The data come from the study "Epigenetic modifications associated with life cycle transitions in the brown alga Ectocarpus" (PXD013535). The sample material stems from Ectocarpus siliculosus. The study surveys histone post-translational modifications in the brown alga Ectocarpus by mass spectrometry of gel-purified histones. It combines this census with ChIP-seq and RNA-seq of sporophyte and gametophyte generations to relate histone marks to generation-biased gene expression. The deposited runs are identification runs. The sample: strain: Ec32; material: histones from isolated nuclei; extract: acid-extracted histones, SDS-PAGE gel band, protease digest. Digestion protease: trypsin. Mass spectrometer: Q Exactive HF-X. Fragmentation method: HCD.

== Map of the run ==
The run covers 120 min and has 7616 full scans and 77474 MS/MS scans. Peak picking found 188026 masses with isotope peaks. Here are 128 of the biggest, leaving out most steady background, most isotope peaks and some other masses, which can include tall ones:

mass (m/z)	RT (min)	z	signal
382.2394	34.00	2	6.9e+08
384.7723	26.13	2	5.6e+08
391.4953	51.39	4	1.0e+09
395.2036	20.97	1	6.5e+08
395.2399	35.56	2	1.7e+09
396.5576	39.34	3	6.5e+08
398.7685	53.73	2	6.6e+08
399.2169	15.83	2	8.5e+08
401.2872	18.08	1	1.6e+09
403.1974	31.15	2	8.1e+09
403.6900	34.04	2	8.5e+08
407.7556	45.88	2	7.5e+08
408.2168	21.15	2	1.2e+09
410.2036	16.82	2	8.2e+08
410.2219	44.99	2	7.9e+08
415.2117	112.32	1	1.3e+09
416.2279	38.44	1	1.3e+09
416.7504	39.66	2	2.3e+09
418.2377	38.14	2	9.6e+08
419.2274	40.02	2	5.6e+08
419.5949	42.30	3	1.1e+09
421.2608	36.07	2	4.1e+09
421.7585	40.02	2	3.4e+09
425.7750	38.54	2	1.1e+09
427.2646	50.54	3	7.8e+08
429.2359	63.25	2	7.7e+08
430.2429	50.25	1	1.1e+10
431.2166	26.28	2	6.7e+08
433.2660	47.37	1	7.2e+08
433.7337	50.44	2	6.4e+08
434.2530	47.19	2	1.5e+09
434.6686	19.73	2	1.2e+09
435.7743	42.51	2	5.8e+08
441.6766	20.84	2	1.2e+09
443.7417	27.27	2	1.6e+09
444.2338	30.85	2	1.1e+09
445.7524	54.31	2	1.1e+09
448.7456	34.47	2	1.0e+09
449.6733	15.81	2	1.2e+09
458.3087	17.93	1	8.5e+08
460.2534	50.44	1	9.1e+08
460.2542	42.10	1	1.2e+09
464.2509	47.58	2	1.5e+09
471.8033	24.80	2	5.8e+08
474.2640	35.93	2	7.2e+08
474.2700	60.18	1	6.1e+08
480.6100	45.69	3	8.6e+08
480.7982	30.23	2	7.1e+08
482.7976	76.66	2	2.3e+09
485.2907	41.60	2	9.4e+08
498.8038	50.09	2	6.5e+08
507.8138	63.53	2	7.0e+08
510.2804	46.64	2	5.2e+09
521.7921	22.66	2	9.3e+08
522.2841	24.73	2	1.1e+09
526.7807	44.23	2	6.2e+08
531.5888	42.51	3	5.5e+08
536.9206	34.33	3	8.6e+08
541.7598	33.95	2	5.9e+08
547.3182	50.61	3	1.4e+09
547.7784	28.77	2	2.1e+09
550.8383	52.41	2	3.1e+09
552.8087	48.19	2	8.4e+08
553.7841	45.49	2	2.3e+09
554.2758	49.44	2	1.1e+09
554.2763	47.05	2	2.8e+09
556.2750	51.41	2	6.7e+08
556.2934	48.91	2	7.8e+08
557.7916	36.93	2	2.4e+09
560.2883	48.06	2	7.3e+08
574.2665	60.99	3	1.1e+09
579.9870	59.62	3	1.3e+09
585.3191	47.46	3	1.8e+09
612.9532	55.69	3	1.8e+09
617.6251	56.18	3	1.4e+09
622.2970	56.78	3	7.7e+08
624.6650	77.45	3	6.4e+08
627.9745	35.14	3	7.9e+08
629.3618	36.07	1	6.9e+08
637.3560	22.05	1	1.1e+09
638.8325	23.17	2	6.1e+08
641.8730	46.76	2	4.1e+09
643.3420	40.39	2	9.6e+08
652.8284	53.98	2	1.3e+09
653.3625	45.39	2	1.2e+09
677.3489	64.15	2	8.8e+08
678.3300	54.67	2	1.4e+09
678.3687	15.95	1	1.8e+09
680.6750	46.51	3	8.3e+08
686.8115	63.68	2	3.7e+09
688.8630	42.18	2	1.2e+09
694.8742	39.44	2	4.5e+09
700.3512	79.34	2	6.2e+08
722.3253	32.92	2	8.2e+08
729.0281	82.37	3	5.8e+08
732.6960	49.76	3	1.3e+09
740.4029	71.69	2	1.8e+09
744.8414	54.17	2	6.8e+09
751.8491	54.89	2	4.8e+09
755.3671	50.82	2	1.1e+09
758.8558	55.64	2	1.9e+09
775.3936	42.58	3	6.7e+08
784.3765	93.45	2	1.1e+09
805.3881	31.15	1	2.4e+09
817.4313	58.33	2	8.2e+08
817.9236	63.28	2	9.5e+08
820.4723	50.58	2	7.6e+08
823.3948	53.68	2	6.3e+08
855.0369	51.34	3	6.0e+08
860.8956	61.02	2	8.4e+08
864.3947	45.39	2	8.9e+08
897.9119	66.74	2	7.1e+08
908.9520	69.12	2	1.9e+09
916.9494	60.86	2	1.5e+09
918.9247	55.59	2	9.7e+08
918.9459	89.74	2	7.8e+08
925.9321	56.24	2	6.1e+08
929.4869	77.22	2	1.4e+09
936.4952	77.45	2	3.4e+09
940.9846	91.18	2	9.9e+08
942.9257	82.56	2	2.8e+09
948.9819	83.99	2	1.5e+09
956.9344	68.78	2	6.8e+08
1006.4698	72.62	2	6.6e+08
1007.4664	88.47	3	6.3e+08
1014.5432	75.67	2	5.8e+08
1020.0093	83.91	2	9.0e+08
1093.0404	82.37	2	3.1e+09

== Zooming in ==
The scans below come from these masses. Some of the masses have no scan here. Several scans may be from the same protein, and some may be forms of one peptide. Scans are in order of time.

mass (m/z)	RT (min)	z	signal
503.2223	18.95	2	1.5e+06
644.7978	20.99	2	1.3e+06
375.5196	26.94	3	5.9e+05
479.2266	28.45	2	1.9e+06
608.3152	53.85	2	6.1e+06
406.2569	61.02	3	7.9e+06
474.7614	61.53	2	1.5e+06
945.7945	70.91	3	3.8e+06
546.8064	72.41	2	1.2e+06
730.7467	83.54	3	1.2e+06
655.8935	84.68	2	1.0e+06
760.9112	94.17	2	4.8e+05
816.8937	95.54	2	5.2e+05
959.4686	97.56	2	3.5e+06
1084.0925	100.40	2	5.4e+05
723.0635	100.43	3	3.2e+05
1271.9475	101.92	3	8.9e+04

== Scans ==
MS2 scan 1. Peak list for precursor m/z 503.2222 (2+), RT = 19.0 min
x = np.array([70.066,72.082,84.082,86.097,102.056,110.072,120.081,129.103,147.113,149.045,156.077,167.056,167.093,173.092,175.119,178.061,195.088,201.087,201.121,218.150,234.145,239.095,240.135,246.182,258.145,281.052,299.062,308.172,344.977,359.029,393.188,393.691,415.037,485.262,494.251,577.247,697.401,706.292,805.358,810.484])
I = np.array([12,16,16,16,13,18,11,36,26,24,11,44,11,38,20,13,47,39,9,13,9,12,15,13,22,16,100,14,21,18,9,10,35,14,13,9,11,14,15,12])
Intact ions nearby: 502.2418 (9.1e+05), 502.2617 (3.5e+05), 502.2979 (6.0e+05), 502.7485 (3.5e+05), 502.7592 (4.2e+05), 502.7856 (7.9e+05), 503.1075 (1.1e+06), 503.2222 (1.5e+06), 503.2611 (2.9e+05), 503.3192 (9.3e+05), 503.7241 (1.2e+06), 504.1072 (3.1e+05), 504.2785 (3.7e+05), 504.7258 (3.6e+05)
Rank 1: AEVEEDDAK
Conf.: 0.99
Explained peaks: 72.08 -> imm(V) | 84.08 -> imm(K-NH3) | 102.06 -> imm(E) | 129.10 -> y1-H2O | 147.11 -> y1 | 173.09 -> a2 | 201.09 -> b2 | 201.12 -> y2-NH3 | 218.15 -> y2 | 577.25 -> y5 | 706.29 -> y6 | 805.36 -> y7

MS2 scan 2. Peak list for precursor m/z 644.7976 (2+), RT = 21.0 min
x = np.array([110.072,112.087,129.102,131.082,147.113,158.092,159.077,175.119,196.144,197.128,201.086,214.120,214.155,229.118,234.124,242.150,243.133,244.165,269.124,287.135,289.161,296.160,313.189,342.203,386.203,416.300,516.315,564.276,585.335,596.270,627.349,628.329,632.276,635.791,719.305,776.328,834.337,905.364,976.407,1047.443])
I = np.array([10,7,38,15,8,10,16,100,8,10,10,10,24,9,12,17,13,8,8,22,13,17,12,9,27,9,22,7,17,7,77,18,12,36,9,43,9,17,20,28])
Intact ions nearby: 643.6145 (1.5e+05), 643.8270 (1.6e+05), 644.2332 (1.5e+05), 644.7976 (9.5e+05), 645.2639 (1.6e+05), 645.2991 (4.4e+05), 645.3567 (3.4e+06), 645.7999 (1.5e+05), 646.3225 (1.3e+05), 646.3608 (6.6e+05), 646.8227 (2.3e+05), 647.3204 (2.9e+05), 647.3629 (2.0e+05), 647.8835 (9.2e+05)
Rank 1: QLAAEGSGGGGGGDR
Conf.: 0.99
Explained peaks: 112.09 -> imm(R-NH3) | 158.09 -> y1-NH3 | 175.12 -> y1 | 201.09 -> internal-AE | 214.16 -> a2 | 242.15 -> b2 | 296.16 -> b3-NH3 | 313.19 -> b3 | 632.28 -> y8 | 635.79 -> parent-H2O(2+) | 719.31 -> y9 | 776.33 -> y10 | 905.36 -> y11 | 976.41 -> y12 | 1047.44 -> y13

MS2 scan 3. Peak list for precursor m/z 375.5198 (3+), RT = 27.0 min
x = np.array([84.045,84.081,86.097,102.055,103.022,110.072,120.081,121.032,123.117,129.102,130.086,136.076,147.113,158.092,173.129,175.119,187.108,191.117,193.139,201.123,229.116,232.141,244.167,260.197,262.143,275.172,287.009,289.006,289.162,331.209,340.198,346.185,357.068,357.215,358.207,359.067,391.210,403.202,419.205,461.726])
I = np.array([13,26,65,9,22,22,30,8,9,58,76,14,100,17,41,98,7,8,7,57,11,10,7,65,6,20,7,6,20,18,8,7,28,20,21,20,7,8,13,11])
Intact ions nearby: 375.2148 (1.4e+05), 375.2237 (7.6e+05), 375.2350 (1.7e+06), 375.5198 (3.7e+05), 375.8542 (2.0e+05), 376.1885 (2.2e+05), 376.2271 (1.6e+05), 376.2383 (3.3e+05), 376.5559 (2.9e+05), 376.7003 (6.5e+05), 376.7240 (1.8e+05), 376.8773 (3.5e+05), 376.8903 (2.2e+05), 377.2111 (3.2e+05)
Rank 1: EGIHIGDGGGGR
Conf.: 0.90
Explained peaks: 84.05 -> imm(E-H2O) | 86.10 -> imm(L/I) | 102.06 -> a1 | 110.07 -> imm(H) | 158.09 -> y1-NH3 | 175.12 -> y1 | 232.14 -> y2 | 289.16 -> y3 | 346.19 -> y4 | 403.20 -> y5 | 419.21 -> b4-H2O

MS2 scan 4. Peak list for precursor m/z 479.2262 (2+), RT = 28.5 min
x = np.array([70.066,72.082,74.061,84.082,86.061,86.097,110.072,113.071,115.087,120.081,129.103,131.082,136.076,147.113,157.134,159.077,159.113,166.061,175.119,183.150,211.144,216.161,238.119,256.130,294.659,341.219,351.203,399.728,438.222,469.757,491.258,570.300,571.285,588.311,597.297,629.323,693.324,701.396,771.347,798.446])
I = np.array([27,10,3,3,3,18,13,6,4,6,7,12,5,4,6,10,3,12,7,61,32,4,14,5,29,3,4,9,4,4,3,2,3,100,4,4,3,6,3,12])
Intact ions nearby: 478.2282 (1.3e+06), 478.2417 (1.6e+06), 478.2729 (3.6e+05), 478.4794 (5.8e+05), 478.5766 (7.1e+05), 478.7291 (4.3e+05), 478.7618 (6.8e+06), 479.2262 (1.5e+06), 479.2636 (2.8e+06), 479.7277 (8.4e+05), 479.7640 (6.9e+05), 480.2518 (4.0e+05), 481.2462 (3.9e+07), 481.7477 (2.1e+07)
Rank 1: VSMYNSTR
Conf.: 0.40
Explained peaks: 72.08 -> imm(V) | 74.06 -> imm(T) | 136.08 -> imm(Y) | 159.11 -> a2 | 175.12 -> y1 | 771.35 -> y6

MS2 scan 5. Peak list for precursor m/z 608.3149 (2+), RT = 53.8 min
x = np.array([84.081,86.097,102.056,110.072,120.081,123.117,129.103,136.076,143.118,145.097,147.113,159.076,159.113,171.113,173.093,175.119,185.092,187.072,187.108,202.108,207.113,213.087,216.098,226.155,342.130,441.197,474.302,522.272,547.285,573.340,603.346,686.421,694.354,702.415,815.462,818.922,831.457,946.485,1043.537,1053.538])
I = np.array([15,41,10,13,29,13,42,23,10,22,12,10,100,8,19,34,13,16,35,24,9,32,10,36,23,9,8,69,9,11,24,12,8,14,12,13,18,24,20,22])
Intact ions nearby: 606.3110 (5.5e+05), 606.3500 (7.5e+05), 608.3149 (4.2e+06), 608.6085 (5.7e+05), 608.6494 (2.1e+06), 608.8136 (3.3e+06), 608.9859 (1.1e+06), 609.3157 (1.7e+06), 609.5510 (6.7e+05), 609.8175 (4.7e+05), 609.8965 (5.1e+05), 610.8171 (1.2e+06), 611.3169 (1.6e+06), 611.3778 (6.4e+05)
Rank 1: ATPDEVESLVR
Conf.: 0.99
Explained peaks: 86.10 -> imm(L/I) | 102.06 -> imm(E) | 145.10 -> a2 | 173.09 -> b2 | 175.12 -> y1 | 342.13 -> internal-PDE | 441.20 -> internal-PDEV | 474.30 -> y4 | 522.27 -> y9(2+) | 603.35 -> y5 | 702.42 -> y6 | 831.46 -> y7 | 946.49 -> y8 | 1043.54 -> y9

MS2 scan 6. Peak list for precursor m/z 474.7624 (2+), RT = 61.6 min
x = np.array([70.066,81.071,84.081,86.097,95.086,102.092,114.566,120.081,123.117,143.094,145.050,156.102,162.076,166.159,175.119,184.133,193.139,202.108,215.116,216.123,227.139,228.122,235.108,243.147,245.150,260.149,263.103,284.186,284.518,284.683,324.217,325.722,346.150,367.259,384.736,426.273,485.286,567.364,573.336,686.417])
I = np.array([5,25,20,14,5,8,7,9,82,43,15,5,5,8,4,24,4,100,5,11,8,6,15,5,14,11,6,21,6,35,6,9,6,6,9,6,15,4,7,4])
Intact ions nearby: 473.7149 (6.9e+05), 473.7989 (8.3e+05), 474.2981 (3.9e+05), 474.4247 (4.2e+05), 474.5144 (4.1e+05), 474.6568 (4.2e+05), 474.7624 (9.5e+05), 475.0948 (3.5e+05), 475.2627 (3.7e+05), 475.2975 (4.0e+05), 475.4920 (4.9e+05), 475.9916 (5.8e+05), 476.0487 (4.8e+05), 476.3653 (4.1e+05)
Rank 1: unknown

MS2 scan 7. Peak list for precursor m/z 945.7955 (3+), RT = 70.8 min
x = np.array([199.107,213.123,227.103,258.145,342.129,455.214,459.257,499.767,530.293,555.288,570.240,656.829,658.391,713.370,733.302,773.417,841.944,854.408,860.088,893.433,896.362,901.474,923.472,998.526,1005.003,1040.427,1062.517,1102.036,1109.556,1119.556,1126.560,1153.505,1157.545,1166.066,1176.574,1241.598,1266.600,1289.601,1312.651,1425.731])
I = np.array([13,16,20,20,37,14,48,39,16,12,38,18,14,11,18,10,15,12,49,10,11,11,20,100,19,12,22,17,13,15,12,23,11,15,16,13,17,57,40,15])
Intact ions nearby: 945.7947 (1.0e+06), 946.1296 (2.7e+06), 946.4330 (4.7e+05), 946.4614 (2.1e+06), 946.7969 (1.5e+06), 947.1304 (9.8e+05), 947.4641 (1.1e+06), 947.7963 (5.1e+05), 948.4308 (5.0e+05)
Rank 1: SAVPEDLDYYSGLIGEQPGADKAPASGK
Conf.: 0.99
Explained peaks: 199.11 -> internal-PE-CO | 227.10 -> internal-PE | 258.15 -> b3 | 342.13 -> internal-PED | 455.21 -> internal-PEDL | 459.26 -> y5 | 499.77 -> y11(2+) | 530.29 -> y6 | 555.29 -> y12-NH3(2+) | 570.24 -> internal-PEDLD | 656.83 -> y14(2+) | 658.39 -> y7 | 713.37 -> y15(2+) | 733.30 -> internal-PEDLDY | 773.42 -> y8 | 841.94 -> y18(2+) | 860.09 -> y25(3+) | 901.47 -> y10 | 923.47 -> y19(2+) | 998.53 -> y11 | 1005.00 -> y20(2+) | 1062.52 -> y21(2+) | 1109.56 -> y12-NH3 | 1153.51 -> b10 | 1176.57 -> y23(2+) | 1312.65 -> y14 | 1425.73 -> y15

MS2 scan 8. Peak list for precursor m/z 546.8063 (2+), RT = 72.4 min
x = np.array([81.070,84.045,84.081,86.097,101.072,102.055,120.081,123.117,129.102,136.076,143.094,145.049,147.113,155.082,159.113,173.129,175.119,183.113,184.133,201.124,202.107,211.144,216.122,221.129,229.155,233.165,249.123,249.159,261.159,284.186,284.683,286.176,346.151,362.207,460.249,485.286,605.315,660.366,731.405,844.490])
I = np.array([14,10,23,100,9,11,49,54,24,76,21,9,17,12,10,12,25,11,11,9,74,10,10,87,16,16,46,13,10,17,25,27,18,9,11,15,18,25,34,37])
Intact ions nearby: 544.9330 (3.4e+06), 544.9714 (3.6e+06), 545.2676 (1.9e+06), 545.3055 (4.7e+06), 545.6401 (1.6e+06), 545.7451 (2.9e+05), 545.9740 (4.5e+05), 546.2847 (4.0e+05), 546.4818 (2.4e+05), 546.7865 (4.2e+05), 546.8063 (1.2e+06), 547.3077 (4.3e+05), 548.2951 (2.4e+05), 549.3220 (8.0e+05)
Rank 1: TFLASLGLDR
Conf.: 0.99
Explained peaks: 86.10 -> imm(L/I) | 120.08 -> imm(F) | 173.13 -> internal-SL-CO | 175.12 -> y1 | 183.11 -> internal-SL-H2O | 201.12 -> internal-SL | 221.13 -> a2 | 233.17 -> internal-FL-CO | 249.12 -> b2 | 261.16 -> internal-FL | 362.21 -> b3 | 460.25 -> y4 | 660.37 -> y6 | 731.41 -> y7 | 844.49 -> y8

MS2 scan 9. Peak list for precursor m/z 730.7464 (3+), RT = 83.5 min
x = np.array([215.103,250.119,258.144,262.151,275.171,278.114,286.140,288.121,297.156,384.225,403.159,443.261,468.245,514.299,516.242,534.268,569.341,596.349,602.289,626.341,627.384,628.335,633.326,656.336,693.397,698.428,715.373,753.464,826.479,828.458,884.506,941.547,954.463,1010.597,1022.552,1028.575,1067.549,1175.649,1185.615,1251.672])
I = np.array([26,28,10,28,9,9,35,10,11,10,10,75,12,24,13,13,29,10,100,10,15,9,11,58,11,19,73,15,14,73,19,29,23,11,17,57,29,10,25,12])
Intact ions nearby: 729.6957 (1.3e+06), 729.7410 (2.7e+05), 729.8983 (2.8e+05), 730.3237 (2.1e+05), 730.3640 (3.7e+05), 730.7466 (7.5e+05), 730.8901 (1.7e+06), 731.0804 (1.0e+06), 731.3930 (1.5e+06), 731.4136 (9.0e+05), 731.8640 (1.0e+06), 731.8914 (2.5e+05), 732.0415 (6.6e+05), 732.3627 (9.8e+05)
Rank 1: RDDGLVPGSGLLALQALAPAQK
Conf.: 0.99
Explained peaks: 258.14 -> y2-NH3 | 275.17 -> y2 | 286.14 -> internal-DGL | 297.16 -> internal-PAQ | 384.23 -> internal-ALQA | 443.26 -> y4 | 514.30 -> y5 | 626.34 -> b13(2+) | 627.38 -> y6 | 656.34 -> b6 | 698.43 -> y7 | 826.48 -> y8 | 954.46 -> b10 | 1010.60 -> y10 | 1022.55 -> b21(2+) | 1067.55 -> b11 | 1251.67 -> b13

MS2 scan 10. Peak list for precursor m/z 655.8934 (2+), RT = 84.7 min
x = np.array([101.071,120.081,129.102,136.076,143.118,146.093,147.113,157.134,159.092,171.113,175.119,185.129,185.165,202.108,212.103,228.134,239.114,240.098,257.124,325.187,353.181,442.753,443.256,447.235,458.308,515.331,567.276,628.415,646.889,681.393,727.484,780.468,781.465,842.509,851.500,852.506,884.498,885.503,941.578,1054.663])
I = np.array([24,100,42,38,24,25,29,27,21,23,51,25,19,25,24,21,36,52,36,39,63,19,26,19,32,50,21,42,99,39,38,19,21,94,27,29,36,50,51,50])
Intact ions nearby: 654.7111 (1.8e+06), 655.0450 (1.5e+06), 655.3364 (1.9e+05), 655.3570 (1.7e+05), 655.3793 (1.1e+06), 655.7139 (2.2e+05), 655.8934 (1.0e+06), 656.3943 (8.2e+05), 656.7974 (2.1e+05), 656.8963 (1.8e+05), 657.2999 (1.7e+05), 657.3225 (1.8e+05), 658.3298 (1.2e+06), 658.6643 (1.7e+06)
Rank 1: QQLVDVLGAIVR
Conf.: 0.99
Explained peaks: 101.07 -> a1 | 143.12 -> internal-LG-CO | 157.13 -> internal-AI-CO | 171.11 -> internal-LG | 175.12 -> y1 | 185.13 -> internal-AI | 239.11 -> b2-H2O | 240.10 -> b2-NH3 | 257.12 -> b2 | 353.18 -> b3-NH3 | 458.31 -> y4 | 515.33 -> y5 | 567.28 -> b5-NH3 | 628.42 -> y6 | 646.89 -> parent-H2O(2+) | 727.48 -> y7 | 842.51 -> y8 | 941.58 -> y9 | 1054.66 -> y10

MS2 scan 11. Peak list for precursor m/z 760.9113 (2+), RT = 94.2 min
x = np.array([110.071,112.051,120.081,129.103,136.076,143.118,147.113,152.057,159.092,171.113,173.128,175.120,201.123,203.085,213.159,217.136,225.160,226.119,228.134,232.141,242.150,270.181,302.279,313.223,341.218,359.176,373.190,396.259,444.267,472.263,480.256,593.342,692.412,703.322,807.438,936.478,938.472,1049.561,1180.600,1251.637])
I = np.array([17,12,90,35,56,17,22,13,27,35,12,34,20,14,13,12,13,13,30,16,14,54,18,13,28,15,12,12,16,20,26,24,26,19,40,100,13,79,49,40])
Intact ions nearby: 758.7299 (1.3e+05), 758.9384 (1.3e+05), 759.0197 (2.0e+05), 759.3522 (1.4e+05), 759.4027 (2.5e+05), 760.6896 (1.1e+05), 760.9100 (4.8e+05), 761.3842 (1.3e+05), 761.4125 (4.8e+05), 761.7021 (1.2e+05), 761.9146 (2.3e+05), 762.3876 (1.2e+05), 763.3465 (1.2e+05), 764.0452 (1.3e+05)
Rank 1: LGVAMIEDVITFGR
Conf.: 0.99
Explained peaks: 120.08 -> imm(F) | 143.12 -> a2 | 171.11 -> b2 | 175.12 -> y1 | 203.09 -> internal-AM | 213.16 -> internal-VI | 228.13 -> internal-GVA | 232.14 -> y2 | 270.18 -> b3 | 313.22 -> a4 | 341.22 -> b4 | 359.18 -> internal-GVAM | 444.27 -> a5 | 472.26 -> b5 | 480.26 -> y4 | 593.34 -> y5 | 692.41 -> y6 | 807.44 -> y7 | 936.48 -> y8 | 1049.56 -> y9 | 1180.60 -> y10 | 1251.64 -> y11

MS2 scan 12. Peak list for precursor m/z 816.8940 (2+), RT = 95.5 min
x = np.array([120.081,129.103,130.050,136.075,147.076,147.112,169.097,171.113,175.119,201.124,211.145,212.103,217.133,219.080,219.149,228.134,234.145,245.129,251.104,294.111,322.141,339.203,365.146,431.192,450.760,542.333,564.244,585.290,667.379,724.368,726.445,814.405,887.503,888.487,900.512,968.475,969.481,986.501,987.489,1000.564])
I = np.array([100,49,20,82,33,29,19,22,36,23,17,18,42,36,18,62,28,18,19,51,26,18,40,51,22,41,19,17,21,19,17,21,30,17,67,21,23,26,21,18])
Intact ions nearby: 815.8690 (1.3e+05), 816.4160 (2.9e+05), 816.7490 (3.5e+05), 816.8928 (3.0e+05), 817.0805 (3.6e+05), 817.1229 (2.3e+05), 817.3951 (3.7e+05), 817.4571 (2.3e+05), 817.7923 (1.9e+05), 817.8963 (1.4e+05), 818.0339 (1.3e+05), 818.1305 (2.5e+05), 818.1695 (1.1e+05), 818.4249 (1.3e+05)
Rank 1: LNLEDIEEIAQAM(ox)Q
Conf.: 0.90
Explained peaks: 130.05 -> y1-NH3 | 147.08 -> y1 | 228.13 -> b2 | 294.11 -> y2 | 365.15 -> y3 | 564.24 -> y5 | 585.29 -> b5

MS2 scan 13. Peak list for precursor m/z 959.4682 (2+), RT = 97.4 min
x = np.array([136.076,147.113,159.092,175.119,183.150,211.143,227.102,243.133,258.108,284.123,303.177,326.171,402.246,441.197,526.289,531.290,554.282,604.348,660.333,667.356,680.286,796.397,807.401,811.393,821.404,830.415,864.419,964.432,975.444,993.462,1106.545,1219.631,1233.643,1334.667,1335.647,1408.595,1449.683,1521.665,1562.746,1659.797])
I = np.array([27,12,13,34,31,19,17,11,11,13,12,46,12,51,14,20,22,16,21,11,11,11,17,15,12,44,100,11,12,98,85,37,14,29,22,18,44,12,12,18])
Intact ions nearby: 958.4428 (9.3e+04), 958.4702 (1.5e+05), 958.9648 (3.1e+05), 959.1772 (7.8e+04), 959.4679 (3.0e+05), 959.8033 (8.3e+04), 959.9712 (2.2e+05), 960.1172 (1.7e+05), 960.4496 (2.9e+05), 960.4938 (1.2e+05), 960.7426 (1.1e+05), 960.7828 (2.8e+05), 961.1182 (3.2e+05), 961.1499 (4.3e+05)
Rank 1: not identified
Some peaks fit a peptide that may have been co-isolated: AGEPLDDLLEGFEEVQR (2+), giving 175.12 -> y1 | 258.11 -> b3 | 303.18 -> y2 | 402.25 -> y3 | 531.29 -> y4 | 660.33 -> y5 | 807.40 -> y6 | 864.42 -> y7 | 993.46 -> y8 | 1106.55 -> y9 | 1219.63 -> y10 | 1334.67 -> y11 | 1449.68 -> y12

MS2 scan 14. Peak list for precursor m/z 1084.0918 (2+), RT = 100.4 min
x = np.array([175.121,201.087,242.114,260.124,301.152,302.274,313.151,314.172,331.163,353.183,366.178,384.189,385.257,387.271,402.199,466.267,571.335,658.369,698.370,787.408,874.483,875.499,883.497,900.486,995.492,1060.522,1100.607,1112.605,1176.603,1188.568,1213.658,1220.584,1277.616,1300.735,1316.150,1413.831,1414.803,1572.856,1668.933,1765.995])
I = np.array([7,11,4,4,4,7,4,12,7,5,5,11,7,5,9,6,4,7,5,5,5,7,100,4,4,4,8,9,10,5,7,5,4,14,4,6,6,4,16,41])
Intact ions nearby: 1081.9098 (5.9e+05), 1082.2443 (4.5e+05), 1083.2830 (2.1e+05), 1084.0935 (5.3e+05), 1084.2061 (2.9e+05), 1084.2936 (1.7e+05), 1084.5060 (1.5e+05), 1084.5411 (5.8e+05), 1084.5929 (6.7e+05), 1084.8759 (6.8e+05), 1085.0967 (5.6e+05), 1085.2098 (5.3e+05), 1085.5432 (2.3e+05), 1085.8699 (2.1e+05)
Rank 1: TTGAAPPSALSLSLLESWPLR
Conf.: 0.99
Explained peaks: 175.12 -> y1 | 242.11 -> b3-H2O | 260.12 -> b3 | 301.15 -> internal-TGAA | 313.15 -> b4-H2O | 331.16 -> b4 | 353.18 -> internal-APPS | 384.19 -> b5-H2O | 385.26 -> y3 | 402.20 -> b5 | 466.27 -> internal-PPSAL | 571.34 -> y4 | 658.37 -> y5 | 787.41 -> y6 | 874.48 -> y16-H2O(2+) | 883.50 -> y16(2+) | 900.49 -> y7 | 1100.61 -> y9 | 1300.74 -> y11 | 1413.83 -> y12 | 1668.93 -> y15 | 1766.00 -> y16

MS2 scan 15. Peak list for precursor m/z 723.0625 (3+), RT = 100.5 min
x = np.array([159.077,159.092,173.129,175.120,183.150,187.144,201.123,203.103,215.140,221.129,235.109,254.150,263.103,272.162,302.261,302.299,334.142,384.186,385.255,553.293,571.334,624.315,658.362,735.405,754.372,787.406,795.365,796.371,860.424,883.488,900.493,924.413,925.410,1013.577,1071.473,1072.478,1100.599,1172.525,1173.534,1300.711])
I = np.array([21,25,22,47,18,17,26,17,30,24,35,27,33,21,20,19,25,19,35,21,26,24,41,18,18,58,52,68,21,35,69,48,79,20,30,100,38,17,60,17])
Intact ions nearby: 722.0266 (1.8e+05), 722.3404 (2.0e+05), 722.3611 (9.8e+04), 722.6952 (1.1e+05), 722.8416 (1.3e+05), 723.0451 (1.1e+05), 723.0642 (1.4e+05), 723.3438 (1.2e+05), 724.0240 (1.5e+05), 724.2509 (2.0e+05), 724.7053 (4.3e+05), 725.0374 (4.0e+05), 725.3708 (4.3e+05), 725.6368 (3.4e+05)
Same neutral mass as scan 14, at another charge and at about the same time. The peaks in common include scan 14's y3, y4, y5, y6, y7, y9, y11 and y16(2+).
Rank 1: TTGAAPPSALSLSLLESWPLR
Conf.: 0.99
Explained peaks: 159.09 -> imm(W) | 175.12 -> y1 | 203.10 -> b2 | 254.15 -> internal-SAL-H2O | 272.16 -> internal-SAL | 384.19 -> b5-H2O | 385.26 -> y3 | 553.29 -> internal-PPSALS | 571.33 -> y4 | 658.36 -> y5 | 754.37 -> b9 | 787.41 -> y6 | 883.49 -> y16(2+) | 900.49 -> y7 | 1013.58 -> y8 | 1100.60 -> y9 | 1300.71 -> y11

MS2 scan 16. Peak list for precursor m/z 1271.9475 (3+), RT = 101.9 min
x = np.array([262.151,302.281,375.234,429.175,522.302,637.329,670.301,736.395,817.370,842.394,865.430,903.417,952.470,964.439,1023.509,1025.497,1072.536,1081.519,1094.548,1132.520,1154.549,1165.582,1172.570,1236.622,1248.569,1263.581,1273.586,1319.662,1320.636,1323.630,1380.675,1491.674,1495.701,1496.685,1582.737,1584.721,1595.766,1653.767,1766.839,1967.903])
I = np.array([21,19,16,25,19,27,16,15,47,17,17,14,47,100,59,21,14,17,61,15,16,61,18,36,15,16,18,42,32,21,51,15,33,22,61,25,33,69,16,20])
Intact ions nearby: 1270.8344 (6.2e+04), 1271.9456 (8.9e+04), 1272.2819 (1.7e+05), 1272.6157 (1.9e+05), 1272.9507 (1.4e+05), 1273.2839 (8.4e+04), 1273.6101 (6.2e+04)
Rank 1: ELIPEKDAEFFPAMEVSNLASDGSAAAASEVDFLSR
Conf.: 0.99
Explained peaks: 262.15 -> y2 | 375.23 -> y3 | 522.30 -> y4 | 637.33 -> y5 | 670.30 -> internal-PEKDAE | 736.40 -> y6 | 865.43 -> y7 | 952.47 -> y8 | 1023.51 -> y9 | 1025.50 -> b9 | 1094.55 -> y10 | 1165.58 -> y11 | 1172.57 -> b10 | 1236.62 -> y12 | 1319.66 -> b11 | 1323.63 -> y13 | 1380.68 -> y14 | 1495.70 -> y15 | 1582.74 -> y16 | 1653.77 -> y17 | 1766.84 -> y18 | 1967.90 -> y20

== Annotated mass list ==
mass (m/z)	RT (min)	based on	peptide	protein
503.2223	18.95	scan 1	AEVEEDDAK	Uncharacterized protein (D8LJZ9)
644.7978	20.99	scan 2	QLAAEGSGGGGGGDR	atp10
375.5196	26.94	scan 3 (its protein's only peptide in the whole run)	EGIHIGDGGGGR	PhoD-like phosphatase metallophosphatase domain-containing protein (D7FXR0) (rests on one peptide)
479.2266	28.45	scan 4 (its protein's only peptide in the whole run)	VSMYNSTR (only a guess)	Mef2, if the peptide is right (rests on one peptide)
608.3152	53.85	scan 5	ATPDEVESLVR	atp10
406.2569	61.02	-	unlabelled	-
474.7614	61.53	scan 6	unlabelled	-
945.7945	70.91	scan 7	SAVPEDLDYYSGLIGEQPGADKAPASGK	Uncharacterized protein (D8LJZ9)
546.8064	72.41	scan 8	TFLASLGLDR	SAM domain-containing protein (D7FHT5)
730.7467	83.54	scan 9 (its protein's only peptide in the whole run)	RDDGLVPGSGLLALQALAPAQK	HUPF2 (D8LEF3) (rests on one peptide)
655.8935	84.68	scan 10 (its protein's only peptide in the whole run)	QQLVDVLGAIVR	Uncharacterized protein (D7G4D9) (rests on one peptide)
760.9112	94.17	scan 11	LGVAMIEDVITFGR	SAM domain-containing protein (D7FHT5)
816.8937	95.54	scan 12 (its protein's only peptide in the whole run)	LNLEDIEEIAQAM(ox)Q	Uncharacterized protein (D7FID4) (rests on one peptide)
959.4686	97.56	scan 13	unlabelled	-
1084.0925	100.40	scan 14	TTGAAPPSALSLSLLESWPLR	atp10
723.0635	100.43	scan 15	TTGAAPPSALSLSLLESWPLR	atp10
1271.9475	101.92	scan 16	ELIPEKDAEFFPAMEVSNLASDGSAAAASEVDFLSR	atp10

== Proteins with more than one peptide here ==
- Scans 1 and 7: 2 peptides of Uncharacterized protein (Esi_0028_0049, D8LJZ9). These scans cover residues 81-108 and 180-188 of its 194 residues.
- Scans 2, 5, 14, 15 and 16: 4 peptides of ATP synthase: assembly factor for F1 component (atp10, D7G2P9). These scans cover residues 167-202, 250-270, 333-343 and 347-361 of its 396 residues.
- Scans 8 and 11: 2 peptides of SAM domain-containing protein (Esi_0110_0088, D7FHT5). These scans cover residues 165-178 and 511-520 of its 656 residues.